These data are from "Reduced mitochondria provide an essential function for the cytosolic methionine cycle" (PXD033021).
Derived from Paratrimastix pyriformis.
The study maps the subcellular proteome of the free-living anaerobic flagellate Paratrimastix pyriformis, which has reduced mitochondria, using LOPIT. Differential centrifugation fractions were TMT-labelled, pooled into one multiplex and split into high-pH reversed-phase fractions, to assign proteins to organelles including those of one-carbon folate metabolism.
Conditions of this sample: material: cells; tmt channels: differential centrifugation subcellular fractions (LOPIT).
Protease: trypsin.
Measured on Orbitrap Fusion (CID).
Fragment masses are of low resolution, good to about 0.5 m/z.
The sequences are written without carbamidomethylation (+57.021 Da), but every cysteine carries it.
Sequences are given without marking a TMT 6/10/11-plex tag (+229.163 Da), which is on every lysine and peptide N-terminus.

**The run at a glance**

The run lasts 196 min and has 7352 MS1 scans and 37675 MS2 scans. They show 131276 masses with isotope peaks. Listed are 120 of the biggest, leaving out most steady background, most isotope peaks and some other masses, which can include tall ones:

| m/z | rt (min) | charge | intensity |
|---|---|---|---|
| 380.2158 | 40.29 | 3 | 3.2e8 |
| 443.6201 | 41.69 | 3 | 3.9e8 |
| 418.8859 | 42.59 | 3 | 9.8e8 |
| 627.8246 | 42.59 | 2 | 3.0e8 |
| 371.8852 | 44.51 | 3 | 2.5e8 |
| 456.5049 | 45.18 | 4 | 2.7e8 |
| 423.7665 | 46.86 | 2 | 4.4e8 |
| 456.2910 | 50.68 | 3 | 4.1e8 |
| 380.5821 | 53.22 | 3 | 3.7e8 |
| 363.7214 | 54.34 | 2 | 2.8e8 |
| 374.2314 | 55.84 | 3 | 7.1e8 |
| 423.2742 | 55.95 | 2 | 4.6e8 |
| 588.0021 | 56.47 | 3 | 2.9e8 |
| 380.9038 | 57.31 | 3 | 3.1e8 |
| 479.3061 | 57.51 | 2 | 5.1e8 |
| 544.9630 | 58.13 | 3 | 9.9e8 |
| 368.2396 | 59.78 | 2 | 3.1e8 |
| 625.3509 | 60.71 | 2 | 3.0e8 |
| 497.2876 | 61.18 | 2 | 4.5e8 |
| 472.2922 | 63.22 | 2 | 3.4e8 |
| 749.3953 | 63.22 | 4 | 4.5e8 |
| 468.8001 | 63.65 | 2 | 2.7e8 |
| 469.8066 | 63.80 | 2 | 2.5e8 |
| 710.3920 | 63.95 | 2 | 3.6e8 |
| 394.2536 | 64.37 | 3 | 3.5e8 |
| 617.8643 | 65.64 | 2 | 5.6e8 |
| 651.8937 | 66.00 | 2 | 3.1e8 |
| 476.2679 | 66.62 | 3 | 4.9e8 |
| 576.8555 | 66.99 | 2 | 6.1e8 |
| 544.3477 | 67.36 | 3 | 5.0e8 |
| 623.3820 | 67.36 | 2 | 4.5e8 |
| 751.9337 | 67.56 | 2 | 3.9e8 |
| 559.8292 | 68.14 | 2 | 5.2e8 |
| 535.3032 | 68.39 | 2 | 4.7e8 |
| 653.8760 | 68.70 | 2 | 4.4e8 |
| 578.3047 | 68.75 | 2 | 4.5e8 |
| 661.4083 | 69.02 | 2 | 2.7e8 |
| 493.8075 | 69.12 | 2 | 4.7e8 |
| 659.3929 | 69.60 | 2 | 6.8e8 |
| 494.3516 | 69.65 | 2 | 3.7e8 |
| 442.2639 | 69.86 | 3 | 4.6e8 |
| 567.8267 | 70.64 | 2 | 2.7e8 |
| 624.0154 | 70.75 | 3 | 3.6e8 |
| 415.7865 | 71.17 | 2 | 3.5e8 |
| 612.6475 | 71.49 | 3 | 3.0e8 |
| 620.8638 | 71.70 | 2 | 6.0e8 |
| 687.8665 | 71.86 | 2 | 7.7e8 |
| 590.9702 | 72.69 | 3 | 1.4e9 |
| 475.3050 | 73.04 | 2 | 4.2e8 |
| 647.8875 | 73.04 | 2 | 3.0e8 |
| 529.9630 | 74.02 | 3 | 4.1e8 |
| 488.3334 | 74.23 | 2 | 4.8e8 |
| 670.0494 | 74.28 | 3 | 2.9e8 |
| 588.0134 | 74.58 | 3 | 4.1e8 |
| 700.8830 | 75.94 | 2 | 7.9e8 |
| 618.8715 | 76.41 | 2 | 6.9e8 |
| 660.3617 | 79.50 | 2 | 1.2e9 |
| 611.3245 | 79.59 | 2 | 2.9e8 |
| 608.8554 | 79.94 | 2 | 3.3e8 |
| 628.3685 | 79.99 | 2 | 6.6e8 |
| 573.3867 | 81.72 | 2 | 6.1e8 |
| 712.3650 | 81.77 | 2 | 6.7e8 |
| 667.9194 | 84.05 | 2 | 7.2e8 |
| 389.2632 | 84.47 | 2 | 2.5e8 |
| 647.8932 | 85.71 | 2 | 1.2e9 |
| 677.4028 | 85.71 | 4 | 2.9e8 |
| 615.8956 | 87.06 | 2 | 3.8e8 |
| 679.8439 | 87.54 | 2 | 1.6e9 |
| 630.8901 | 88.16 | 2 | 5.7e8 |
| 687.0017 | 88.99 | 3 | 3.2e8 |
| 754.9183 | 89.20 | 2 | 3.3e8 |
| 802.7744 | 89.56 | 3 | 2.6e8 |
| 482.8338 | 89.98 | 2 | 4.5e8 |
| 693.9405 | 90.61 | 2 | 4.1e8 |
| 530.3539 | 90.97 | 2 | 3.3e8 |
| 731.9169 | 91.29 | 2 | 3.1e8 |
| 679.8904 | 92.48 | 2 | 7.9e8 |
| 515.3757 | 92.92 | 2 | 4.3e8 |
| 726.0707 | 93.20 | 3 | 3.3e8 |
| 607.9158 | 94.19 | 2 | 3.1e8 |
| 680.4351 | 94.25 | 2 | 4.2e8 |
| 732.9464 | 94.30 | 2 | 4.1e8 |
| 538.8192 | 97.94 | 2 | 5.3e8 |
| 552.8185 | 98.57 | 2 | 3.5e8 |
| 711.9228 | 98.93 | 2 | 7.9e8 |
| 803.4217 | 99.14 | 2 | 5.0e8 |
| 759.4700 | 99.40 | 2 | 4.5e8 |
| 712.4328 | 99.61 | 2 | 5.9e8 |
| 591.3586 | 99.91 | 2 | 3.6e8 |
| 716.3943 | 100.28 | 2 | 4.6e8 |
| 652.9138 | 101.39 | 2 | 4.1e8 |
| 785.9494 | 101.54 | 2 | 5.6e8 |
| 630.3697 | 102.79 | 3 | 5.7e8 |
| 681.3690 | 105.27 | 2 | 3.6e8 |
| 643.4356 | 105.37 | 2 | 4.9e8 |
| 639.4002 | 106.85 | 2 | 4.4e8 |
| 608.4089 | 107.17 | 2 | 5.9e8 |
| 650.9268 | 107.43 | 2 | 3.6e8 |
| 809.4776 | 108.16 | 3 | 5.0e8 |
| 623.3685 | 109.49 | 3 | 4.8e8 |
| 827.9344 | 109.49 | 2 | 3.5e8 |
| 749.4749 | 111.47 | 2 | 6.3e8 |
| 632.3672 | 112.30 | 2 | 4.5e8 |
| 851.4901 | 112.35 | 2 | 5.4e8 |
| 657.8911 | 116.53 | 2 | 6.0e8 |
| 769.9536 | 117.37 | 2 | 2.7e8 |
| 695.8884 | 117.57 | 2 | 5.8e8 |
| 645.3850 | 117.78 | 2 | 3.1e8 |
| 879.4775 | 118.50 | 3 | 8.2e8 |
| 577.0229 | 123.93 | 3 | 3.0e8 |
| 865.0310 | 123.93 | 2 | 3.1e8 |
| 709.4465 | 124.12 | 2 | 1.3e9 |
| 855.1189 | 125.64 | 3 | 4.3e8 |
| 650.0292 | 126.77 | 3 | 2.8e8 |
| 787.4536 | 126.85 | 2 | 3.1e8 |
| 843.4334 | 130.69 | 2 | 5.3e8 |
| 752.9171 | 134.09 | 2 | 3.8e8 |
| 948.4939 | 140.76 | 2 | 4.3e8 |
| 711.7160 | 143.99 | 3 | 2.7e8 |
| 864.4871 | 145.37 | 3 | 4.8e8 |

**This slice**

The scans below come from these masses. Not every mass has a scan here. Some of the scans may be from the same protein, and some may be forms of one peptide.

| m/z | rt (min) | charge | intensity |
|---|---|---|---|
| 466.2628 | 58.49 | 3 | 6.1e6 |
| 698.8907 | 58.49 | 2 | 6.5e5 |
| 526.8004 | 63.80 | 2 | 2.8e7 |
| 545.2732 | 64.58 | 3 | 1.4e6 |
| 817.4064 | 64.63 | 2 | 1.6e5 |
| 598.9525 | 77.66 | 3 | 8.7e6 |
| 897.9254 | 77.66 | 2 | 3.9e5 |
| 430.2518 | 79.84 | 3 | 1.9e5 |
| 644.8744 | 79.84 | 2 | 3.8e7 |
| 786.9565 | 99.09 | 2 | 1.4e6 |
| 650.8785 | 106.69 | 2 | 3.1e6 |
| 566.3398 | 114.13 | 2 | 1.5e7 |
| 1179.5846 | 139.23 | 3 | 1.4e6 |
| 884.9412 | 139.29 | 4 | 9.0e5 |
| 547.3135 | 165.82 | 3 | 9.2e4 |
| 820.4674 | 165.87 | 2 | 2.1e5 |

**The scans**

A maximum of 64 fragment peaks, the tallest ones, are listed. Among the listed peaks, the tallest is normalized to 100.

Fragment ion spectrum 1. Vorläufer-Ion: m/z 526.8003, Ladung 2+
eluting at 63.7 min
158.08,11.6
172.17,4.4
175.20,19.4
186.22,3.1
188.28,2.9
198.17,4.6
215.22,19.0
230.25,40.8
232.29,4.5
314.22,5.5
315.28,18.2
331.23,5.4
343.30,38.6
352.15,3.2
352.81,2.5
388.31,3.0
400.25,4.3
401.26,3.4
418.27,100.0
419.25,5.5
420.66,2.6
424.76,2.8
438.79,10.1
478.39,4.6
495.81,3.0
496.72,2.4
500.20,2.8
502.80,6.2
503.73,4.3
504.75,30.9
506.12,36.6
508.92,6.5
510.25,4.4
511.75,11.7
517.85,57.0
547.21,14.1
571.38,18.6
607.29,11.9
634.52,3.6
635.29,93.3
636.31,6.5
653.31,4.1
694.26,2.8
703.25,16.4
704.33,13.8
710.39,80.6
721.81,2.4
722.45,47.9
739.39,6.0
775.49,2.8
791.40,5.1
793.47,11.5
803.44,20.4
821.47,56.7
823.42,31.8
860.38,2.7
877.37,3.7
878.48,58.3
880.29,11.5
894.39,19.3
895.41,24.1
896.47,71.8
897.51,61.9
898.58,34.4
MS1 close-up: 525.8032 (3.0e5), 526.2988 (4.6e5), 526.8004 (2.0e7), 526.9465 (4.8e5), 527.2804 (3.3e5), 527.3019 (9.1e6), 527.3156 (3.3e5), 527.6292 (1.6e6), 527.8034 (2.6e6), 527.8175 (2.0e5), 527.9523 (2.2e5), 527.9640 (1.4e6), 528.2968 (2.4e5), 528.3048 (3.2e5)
Peak identities: y1 +R = 175.20 | y2 +G = 232.29 | y3 +V = 331.23 | y4 +S = 418.27 | y5 +E = 547.21 | y6 +Y = 710.39 | b1 +L = 343.30 | b3 +YE = 635.29 | b4 +S = 722.45 | b5 +V = 821.47 | b6 +G = 878.48 | y1-NH3 = 158.08 | y2-NH3 = 215.22 | y3-NH3 = 314.22 | y4-H2O = 400.25 | b5-H2O = 803.44 | a1 = 315.28 | a2 = 478.39 | a3 = 607.29 | a5 = 793.47 | precursor-H2O++ = 517.85 | y4 isotope = 419.25 | b3 isotope = 636.31
Sequences that fit:
1. LYESVGR [0.99]

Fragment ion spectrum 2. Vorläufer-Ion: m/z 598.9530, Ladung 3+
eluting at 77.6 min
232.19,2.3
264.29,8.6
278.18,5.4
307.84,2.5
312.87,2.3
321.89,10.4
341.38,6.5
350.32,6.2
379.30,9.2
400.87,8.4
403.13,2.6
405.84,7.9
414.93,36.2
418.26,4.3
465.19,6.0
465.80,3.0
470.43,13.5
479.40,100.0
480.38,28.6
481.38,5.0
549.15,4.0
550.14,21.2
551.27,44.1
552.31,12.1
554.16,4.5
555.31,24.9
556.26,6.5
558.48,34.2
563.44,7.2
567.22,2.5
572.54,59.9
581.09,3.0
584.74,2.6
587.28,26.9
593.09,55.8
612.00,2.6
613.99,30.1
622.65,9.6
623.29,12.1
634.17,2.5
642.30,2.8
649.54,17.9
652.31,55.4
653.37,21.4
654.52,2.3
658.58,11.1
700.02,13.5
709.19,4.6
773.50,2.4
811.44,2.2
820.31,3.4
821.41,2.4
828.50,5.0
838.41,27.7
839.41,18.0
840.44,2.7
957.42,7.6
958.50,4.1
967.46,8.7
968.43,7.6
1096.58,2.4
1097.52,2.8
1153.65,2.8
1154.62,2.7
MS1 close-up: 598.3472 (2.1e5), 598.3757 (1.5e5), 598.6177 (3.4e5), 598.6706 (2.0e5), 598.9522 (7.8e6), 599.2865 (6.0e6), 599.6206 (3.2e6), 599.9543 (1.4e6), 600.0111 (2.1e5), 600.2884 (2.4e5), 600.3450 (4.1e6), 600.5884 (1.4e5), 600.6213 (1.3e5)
Peak identities: y2 +GR = 232.19 | y3 +F = 379.30 | y5 +AT = 551.27 | y6 +T = 652.31 | y7 +W = 838.41 | y8 +E = 967.46 | y9 +E = 1096.58 | y10 +G = 1153.65 | b2 +MG = 418.26 | b3 +H = 555.31 | b3++ = 278.18 | b4 +S = 642.30 | b4++ = 321.89 | b5++ +G = 350.32 | b6 +E = 828.50 | b6++ = 414.93 | b7 +E = 957.42 | b7++ = 479.40 | b8++ +W = 572.54 | b9++ +T = 622.65 | b10++ +A = 658.58 | b7-H2O++ = 470.43 | b9-H2O++ = 613.99 | b10-H2O++ = 649.54 | b11-H2O++ = 700.02 | precursor-H2O+++ = 593.09 | y5 isotope = 552.31 | b3 isotope = 556.26 | y6 isotope = 653.37 | y7 isotope = 839.41 | b7 isotope = 958.50
Sequences that fit:
1. MGHSGEEWTATFGR [0.99]

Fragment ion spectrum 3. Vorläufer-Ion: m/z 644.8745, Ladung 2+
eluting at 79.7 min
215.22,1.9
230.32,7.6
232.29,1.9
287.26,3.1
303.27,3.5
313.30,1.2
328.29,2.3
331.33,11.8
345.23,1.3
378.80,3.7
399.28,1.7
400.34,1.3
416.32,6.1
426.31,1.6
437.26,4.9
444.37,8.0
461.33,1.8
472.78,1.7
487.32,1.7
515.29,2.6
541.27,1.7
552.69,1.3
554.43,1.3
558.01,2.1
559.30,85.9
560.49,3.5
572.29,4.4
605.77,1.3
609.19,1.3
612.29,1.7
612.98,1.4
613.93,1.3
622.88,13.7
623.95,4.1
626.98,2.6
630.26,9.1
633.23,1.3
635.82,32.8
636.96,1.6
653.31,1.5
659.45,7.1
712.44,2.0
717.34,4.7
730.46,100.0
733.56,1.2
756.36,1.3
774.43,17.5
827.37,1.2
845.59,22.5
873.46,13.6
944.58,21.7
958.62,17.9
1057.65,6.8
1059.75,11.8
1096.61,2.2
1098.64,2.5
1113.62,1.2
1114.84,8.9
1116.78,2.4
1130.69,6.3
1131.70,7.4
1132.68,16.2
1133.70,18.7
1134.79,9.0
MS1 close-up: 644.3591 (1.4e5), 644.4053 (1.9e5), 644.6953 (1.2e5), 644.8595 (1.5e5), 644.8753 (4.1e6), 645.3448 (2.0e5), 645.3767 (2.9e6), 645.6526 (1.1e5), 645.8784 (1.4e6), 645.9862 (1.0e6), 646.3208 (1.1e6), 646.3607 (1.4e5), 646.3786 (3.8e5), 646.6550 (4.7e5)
Peak identities: y3 +IGR = 345.23 | y5 +VA = 515.29 | y6 +G = 572.29 | y7 +S = 659.45 | y8 +A = 730.46 | y9 +D = 845.59 | y10 +I = 958.62 | b1 +T = 331.33 | b2 +I = 444.37 | b3 +D = 559.30 | b4 +A = 630.26 | b5 +S = 717.34 | b6 +G = 774.43 | b7 +V = 873.46 | b8 +A = 944.58 | b9 +I = 1057.65 | b10 +G = 1114.84 | y3-NH3 = 328.29 | y8-H2O = 712.44 | b10-H2O = 1096.61 | a1 = 303.27 | precursor-H2O++ = 635.82 | b3 isotope = 560.49
Sequences that fit:
1. TIDASGVAIGR [0.99]

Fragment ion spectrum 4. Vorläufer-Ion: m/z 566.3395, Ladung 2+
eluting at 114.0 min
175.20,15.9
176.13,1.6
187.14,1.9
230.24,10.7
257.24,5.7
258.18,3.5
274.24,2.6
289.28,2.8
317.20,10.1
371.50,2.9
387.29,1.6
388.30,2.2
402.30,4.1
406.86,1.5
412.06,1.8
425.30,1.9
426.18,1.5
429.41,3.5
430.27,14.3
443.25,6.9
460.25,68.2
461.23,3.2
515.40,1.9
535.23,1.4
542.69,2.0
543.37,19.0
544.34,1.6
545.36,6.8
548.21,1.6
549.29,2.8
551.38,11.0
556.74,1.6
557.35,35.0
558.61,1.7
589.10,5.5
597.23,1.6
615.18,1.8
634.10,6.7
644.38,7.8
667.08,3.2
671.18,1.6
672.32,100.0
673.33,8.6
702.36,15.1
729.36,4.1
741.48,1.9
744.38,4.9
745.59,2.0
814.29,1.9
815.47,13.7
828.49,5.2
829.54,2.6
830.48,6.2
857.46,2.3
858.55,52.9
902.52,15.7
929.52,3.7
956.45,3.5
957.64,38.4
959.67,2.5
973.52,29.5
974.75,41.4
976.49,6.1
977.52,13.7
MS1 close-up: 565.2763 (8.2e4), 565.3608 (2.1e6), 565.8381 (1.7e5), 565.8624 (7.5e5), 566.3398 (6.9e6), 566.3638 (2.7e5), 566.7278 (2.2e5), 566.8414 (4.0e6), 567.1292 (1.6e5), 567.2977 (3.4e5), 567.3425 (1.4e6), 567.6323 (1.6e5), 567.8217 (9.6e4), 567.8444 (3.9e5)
Peak identities: y1 +R = 175.20 | y2 +V = 274.24 | y3 +W = 460.25 | y5 +LE = 702.36 | y6 +I = 815.47 | b1 +S = 317.20 | b2 +I = 430.27 | b3 +L = 543.37 | b4 +E = 672.32 | b5 +W = 858.55 | b6 +V = 957.64 | y2-NH3 = 257.24 | y3-NH3 = 443.25 | a1 = 289.28 | a2 = 402.30 | a4 = 644.38 | a5 = 830.48 | a6 = 929.52 | precursor-H2O++ = 557.35 | y3 isotope = 461.23 | b3 isotope = 544.34 | b4 isotope = 673.33
Sequences that fit:
1. SILEWVR [0.99]

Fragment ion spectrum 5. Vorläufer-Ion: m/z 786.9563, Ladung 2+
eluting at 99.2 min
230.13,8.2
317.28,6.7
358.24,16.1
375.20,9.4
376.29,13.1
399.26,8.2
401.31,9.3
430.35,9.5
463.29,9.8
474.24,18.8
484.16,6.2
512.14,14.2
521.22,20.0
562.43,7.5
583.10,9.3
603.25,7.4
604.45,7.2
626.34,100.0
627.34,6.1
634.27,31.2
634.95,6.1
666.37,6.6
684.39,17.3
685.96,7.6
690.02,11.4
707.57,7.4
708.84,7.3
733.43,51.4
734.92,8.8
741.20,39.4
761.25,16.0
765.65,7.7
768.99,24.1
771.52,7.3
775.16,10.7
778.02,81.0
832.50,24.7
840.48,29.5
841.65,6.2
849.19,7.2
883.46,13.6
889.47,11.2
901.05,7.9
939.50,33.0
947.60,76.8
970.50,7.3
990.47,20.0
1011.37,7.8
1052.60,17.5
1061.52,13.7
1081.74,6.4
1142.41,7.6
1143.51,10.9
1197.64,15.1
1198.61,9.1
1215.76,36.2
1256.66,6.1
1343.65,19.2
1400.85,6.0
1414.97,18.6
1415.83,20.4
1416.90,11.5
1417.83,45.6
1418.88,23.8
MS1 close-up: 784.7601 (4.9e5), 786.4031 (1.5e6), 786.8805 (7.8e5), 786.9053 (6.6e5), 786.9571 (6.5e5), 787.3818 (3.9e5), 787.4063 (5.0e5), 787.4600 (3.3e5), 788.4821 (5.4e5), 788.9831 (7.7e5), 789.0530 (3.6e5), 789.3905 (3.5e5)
Peak identities: y1 +K = 376.29 | y2 +S = 463.29 | y3 +Y = 626.34 | y4 +D = 741.20 | y5 +V = 840.48 | y6 +V = 939.50 | y7 +L = 1052.60 | y8 +Y = 1215.76 | b1 +Q = 358.24 | b2 +Y = 521.22 | b3 +L = 634.27 | b4 +V = 733.43 | b5 +V = 832.50 | b6 +D = 947.60 | b8 +YS = 1197.64 | precursor-H2O++ = 778.02 | y3 isotope = 627.34 | y5 isotope = 841.65
Sequences that fit:
1. QYLVVDYSK [0.99]

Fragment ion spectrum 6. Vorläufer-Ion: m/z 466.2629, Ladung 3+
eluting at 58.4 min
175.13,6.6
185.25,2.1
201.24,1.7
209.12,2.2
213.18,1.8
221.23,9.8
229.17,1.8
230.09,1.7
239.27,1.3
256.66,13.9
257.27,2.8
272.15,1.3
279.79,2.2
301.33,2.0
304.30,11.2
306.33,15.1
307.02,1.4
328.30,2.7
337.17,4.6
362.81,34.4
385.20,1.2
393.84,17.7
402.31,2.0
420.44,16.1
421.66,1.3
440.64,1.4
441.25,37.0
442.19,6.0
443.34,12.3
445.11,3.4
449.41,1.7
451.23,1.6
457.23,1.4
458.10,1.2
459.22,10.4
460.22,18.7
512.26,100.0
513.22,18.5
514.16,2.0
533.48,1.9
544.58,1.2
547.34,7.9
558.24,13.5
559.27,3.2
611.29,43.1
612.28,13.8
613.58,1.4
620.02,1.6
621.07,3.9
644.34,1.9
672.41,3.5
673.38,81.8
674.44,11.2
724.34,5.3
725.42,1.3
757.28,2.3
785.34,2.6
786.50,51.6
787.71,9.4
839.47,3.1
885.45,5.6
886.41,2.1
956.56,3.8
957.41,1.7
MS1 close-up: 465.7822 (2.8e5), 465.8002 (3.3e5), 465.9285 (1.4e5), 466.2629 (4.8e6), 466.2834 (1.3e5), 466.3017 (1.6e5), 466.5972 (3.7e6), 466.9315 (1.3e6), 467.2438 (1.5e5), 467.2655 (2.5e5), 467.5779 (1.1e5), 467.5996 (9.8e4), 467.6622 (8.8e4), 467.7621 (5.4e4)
Peak identities: y1 +R = 175.13 | y2 +E = 304.30 | y3 +H = 441.25 | y3++ = 221.23 | y4 +A = 512.26 | y4++ = 256.66 | y5 +V = 611.29 | y5++ = 306.33 | y6 +L = 724.34 | y6++ = 362.81 | y7 +D = 839.47 | y7++ = 420.44 | b1 +A = 301.33 | b2 +T = 402.31 | b3 +G = 459.22 | b4 +V = 558.24 | b5 +D = 673.38 | b5++ = 337.17 | b6 +L = 786.50 | b6++ = 393.84 | b7 +V = 885.45 | b7++ = 443.34 | b8 +A = 956.56 | b9++ +H = 547.34 | b5-H2O++ = 328.30 | precursor-H2O+++ = 460.22 | y3 isotope = 442.19 | y4 isotope = 513.22 | b4 isotope = 559.27 | y5 isotope = 612.28 | b5 isotope = 674.44 | y6 isotope = 725.42 | b7 isotope = 886.41 | b8 isotope = 957.41
Sequences that fit:
1. ATGVDLVAHER [0.99]

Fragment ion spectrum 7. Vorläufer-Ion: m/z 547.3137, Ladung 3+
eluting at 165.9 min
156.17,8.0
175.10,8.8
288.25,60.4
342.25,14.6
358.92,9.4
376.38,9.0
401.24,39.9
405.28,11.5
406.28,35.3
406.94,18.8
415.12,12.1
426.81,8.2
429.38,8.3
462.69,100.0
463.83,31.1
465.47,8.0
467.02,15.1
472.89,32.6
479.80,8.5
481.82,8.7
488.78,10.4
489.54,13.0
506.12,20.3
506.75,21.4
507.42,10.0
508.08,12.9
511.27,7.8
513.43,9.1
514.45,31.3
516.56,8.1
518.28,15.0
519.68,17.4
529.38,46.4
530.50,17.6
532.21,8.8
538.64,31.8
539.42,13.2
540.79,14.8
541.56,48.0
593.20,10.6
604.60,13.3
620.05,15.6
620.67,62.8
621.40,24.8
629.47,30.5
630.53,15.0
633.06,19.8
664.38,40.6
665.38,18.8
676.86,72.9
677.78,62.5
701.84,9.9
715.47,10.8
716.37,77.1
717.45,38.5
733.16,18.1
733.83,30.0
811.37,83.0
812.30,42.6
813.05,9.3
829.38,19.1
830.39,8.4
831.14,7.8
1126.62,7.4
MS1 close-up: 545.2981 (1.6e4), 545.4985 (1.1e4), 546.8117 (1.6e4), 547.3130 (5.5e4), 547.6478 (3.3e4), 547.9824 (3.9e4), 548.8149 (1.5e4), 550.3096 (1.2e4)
Peak identities: y1 +R = 175.10 | y2 +I = 288.25 | y3 +L = 401.24 | y4 +L = 514.45 | y5 +D = 629.47 | y6 +S = 716.37 | y6++ = 358.92 | y7 +L = 829.38 | y7++ = 415.12 | y8++ +F = 488.78 | b3 +EFS = 593.20 | b4 +A = 664.38 | b5 +F = 811.37 | b6++ +L = 462.69 | b7++ +S = 506.75 | b8 +D = 1126.62 | b9++ +L = 620.67 | b10++ +L = 676.86 | b11++ +I = 733.83 | precursor-H2O+++ = 541.56 | y5 isotope = 630.53 | b4 isotope = 665.38 | y6 isotope = 717.45 | b5 isotope = 812.30 | y7 isotope = 830.39
Sequences that fit:
1. EFSAFLSDLLIR [0.99]

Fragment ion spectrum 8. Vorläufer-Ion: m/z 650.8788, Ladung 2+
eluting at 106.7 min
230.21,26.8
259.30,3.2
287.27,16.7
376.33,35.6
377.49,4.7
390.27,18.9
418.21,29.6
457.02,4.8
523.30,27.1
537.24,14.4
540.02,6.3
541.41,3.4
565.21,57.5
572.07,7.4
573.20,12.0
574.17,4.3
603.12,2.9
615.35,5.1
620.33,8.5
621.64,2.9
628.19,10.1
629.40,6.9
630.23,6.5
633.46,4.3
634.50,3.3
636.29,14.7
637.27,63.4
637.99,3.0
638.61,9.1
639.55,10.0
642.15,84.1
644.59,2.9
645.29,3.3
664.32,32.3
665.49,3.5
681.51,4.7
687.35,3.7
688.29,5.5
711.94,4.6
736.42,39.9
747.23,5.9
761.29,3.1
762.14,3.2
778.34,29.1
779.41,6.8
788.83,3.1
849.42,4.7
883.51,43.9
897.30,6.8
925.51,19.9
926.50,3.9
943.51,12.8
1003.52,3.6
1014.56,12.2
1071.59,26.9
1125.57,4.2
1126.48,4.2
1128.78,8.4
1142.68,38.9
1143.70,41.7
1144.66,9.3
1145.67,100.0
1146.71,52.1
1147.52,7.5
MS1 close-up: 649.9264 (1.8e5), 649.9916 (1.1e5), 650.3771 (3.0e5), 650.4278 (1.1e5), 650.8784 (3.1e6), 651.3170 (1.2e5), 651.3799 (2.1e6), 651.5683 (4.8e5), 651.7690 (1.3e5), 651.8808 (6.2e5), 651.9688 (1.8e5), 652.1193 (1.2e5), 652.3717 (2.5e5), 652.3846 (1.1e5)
Peak identities: y1 +K = 376.33 | y2 +F = 523.30 | y3 +N = 637.27 | y4 +V = 736.42 | y5 +F = 883.51 | y6 +M = 1014.56 | b1 +G = 287.27 | b2 +M = 418.21 | b3 +F = 565.21 | b4 +V = 664.32 | b5 +N = 778.34 | b6 +F = 925.51 | y3-NH3 = 620.33 | b5-NH3 = 761.29 | a1 = 259.30 | a2 = 390.27 | a3 = 537.24 | precursor-H2O++ = 642.15 | y1 isotope = 377.49 | b4 isotope = 665.49 | b5 isotope = 779.41 | b6 isotope = 926.50
Sequences that fit:
1. GMFVNFK [0.99]

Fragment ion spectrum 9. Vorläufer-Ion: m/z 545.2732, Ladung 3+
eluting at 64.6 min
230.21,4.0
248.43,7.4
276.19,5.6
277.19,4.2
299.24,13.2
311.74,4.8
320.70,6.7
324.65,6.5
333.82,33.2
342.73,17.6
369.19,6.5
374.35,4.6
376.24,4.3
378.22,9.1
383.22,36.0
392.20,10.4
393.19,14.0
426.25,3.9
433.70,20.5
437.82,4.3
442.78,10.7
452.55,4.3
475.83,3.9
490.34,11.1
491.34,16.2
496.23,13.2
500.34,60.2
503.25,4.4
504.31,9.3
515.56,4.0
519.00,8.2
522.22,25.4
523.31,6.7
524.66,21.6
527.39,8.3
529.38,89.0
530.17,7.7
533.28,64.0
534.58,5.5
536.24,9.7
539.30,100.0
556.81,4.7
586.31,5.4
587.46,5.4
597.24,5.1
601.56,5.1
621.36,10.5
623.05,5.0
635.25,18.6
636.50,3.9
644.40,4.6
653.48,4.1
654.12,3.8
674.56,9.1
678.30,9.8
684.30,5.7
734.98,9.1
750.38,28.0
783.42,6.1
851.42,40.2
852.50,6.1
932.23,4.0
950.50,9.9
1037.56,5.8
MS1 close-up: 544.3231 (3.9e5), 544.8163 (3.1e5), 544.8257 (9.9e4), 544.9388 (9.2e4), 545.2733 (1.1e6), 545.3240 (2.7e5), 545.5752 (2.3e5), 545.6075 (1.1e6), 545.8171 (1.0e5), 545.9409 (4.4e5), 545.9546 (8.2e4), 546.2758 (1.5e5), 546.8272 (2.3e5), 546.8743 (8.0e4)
Peak identities: y3 +SMR = 393.19 | y4 +E = 522.22 | y5 +L = 635.25 | y6 +D = 750.38 | y7 +T = 851.42 | y8 +V = 950.50 | y8++ = 475.83 | y9 +S = 1037.56 | b2 +EH = 496.23 | b3 +T = 597.24 | b3++ = 299.24 | b4 +S = 684.30 | b4++ = 342.73 | b5 +V = 783.42 | b5++ = 392.20 | b6++ +T = 442.78 | b7++ +D = 500.34 | b8++ +L = 556.81 | b9++ +E = 621.36 | y4-H2O = 504.31 | b6-H2O++ = 433.70 | b7-H2O++ = 491.34 | precursor-H2O+++ = 539.30 | y4 isotope = 523.31 | y7 isotope = 852.50
Sequences that fit:
1. EHTSVTDLESMR [0.99]

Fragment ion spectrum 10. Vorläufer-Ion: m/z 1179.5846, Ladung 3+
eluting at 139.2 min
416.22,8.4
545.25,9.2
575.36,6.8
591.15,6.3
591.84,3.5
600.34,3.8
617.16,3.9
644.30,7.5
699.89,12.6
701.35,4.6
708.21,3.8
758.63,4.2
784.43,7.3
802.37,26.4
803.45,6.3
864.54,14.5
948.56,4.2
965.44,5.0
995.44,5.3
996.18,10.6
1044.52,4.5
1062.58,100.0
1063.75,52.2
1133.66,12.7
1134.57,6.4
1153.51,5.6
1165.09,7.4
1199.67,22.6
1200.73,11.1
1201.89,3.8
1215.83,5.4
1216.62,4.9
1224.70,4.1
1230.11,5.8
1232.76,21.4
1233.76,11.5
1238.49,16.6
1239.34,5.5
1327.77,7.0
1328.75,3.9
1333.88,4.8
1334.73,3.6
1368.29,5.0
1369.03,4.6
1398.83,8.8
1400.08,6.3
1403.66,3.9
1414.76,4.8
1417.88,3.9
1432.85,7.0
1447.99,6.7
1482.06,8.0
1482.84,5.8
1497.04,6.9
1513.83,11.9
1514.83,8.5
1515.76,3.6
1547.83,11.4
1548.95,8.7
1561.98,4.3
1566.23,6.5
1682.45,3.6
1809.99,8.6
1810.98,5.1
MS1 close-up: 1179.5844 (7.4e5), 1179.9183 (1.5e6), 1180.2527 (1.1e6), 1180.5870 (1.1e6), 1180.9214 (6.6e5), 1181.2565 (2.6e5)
Peak identities: y5 = 575.36 | y10 = 1199.67 | y10++ = 600.34 | y11 +Q = 1327.77 | y12 +A = 1398.83 | y12++ = 699.89 | y13 +D = 1513.83 | y15++ +TI = 864.54 | y17++ +FD = 995.44 | y24++ = 1368.29 | y27++ +VGT = 1497.04 | b2 +AD = 416.22 | b3 +E = 545.25 | b4 +V = 644.30 | b5 +G = 701.35 | b6 +T = 802.37 | b9 +PYA = 1133.66 | b10 +V = 1232.76 | b11 +T = 1333.88 | b12 +V = 1432.85 | b13 +D = 1547.83 | b15 +FD = 1809.99 | b25++ = 1482.06 | y8-NH3 = 948.56 | b6-H2O = 784.43 | b12-H2O = 1414.76 | y9 or b8 = 1062.58 | y22++ or b21++ = 1238.49 | b6 isotope = 803.45 | b9 isotope = 1134.57 | y10 isotope = 1200.73 | b10 isotope = 1233.76 | y11 isotope = 1328.75 | b11 isotope = 1334.73 | y13 isotope = 1514.83 | b13 isotope = 1548.95 | b15 isotope = 1810.98
Sequences that fit:
1. ADEVGTPYAVTVDFDTIDAQHPNFESVTLR [0.99]

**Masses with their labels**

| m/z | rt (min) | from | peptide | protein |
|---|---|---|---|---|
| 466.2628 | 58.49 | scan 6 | ATGVDLVAHER | Glycine--tRNA ligase 1 (A0ABQ8UJW9) |
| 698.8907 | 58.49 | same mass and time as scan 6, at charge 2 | ATGVDLVAHER | Glycine--tRNA ligase 1 (A0ABQ8UJW9) |
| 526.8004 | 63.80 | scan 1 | LYESVGR | Glycine--tRNA ligase 1 (A0ABQ8UJW9) |
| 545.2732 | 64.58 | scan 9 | EHTSVTDLESMR | Phospholipase B-like (A0ABQ8UPQ3) |
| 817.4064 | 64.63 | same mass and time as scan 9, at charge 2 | EHTSVTDLESMR | Phospholipase B-like (A0ABQ8UPQ3) |
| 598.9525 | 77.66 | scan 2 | MGHSGEEWTATFGR | Phospholipase B-like (A0ABQ8UPQ3) |
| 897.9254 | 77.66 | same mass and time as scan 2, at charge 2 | MGHSGEEWTATFGR | Phospholipase B-like (A0ABQ8UPQ3) |
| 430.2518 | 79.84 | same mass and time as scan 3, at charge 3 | TIDASGVAIGR | Glycine--tRNA ligase 1 (A0ABQ8UJW9) |
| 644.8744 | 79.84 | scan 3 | TIDASGVAIGR | Glycine--tRNA ligase 1 (A0ABQ8UJW9) |
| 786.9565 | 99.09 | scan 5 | QYLVVDYSK | Phospholipase B-like (A0ABQ8UPQ3) |
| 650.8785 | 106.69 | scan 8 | GMFVNFK | Glycine--tRNA ligase 1 (A0ABQ8UJW9) |
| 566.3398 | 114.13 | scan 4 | SILEWVR | Phospholipase B-like (A0ABQ8UPQ3) |
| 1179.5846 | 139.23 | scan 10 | ADEVGTPYAVTVDFDTIDAQHPNFESVTLR | Glycine--tRNA ligase 1 (A0ABQ8UJW9) |
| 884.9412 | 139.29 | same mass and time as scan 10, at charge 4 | ADEVGTPYAVTVDFDTIDAQHPNFESVTLR | Glycine--tRNA ligase 1 (A0ABQ8UJW9) |
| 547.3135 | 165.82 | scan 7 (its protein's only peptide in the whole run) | EFSAFLSDLLIR | MYND-type domain-containing protein (A0ABQ8UVL0) (rests on one peptide) |
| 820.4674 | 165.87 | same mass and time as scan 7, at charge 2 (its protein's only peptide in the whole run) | EFSAFLSDLLIR | MYND-type domain-containing protein (A0ABQ8UVL0) (rests on one peptide) |

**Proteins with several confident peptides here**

- Scans 1, 3, 6, 8 and 10: 5 peptides of Glycine--tRNA ligase 1 (PAPYR_6672, A0ABQ8UJW9). These scans cover residues 23-29, 31-37, 177-187, 383-393 and 398-427 of its 473 residues.
- Scans 2, 4, 5 and 9: 4 peptides of Phospholipase B-like (PAPYR_3662, A0ABQ8UPQ3). These scans cover residues 299-305, 312-325, 334-342 and 431-442 of its 608 residues.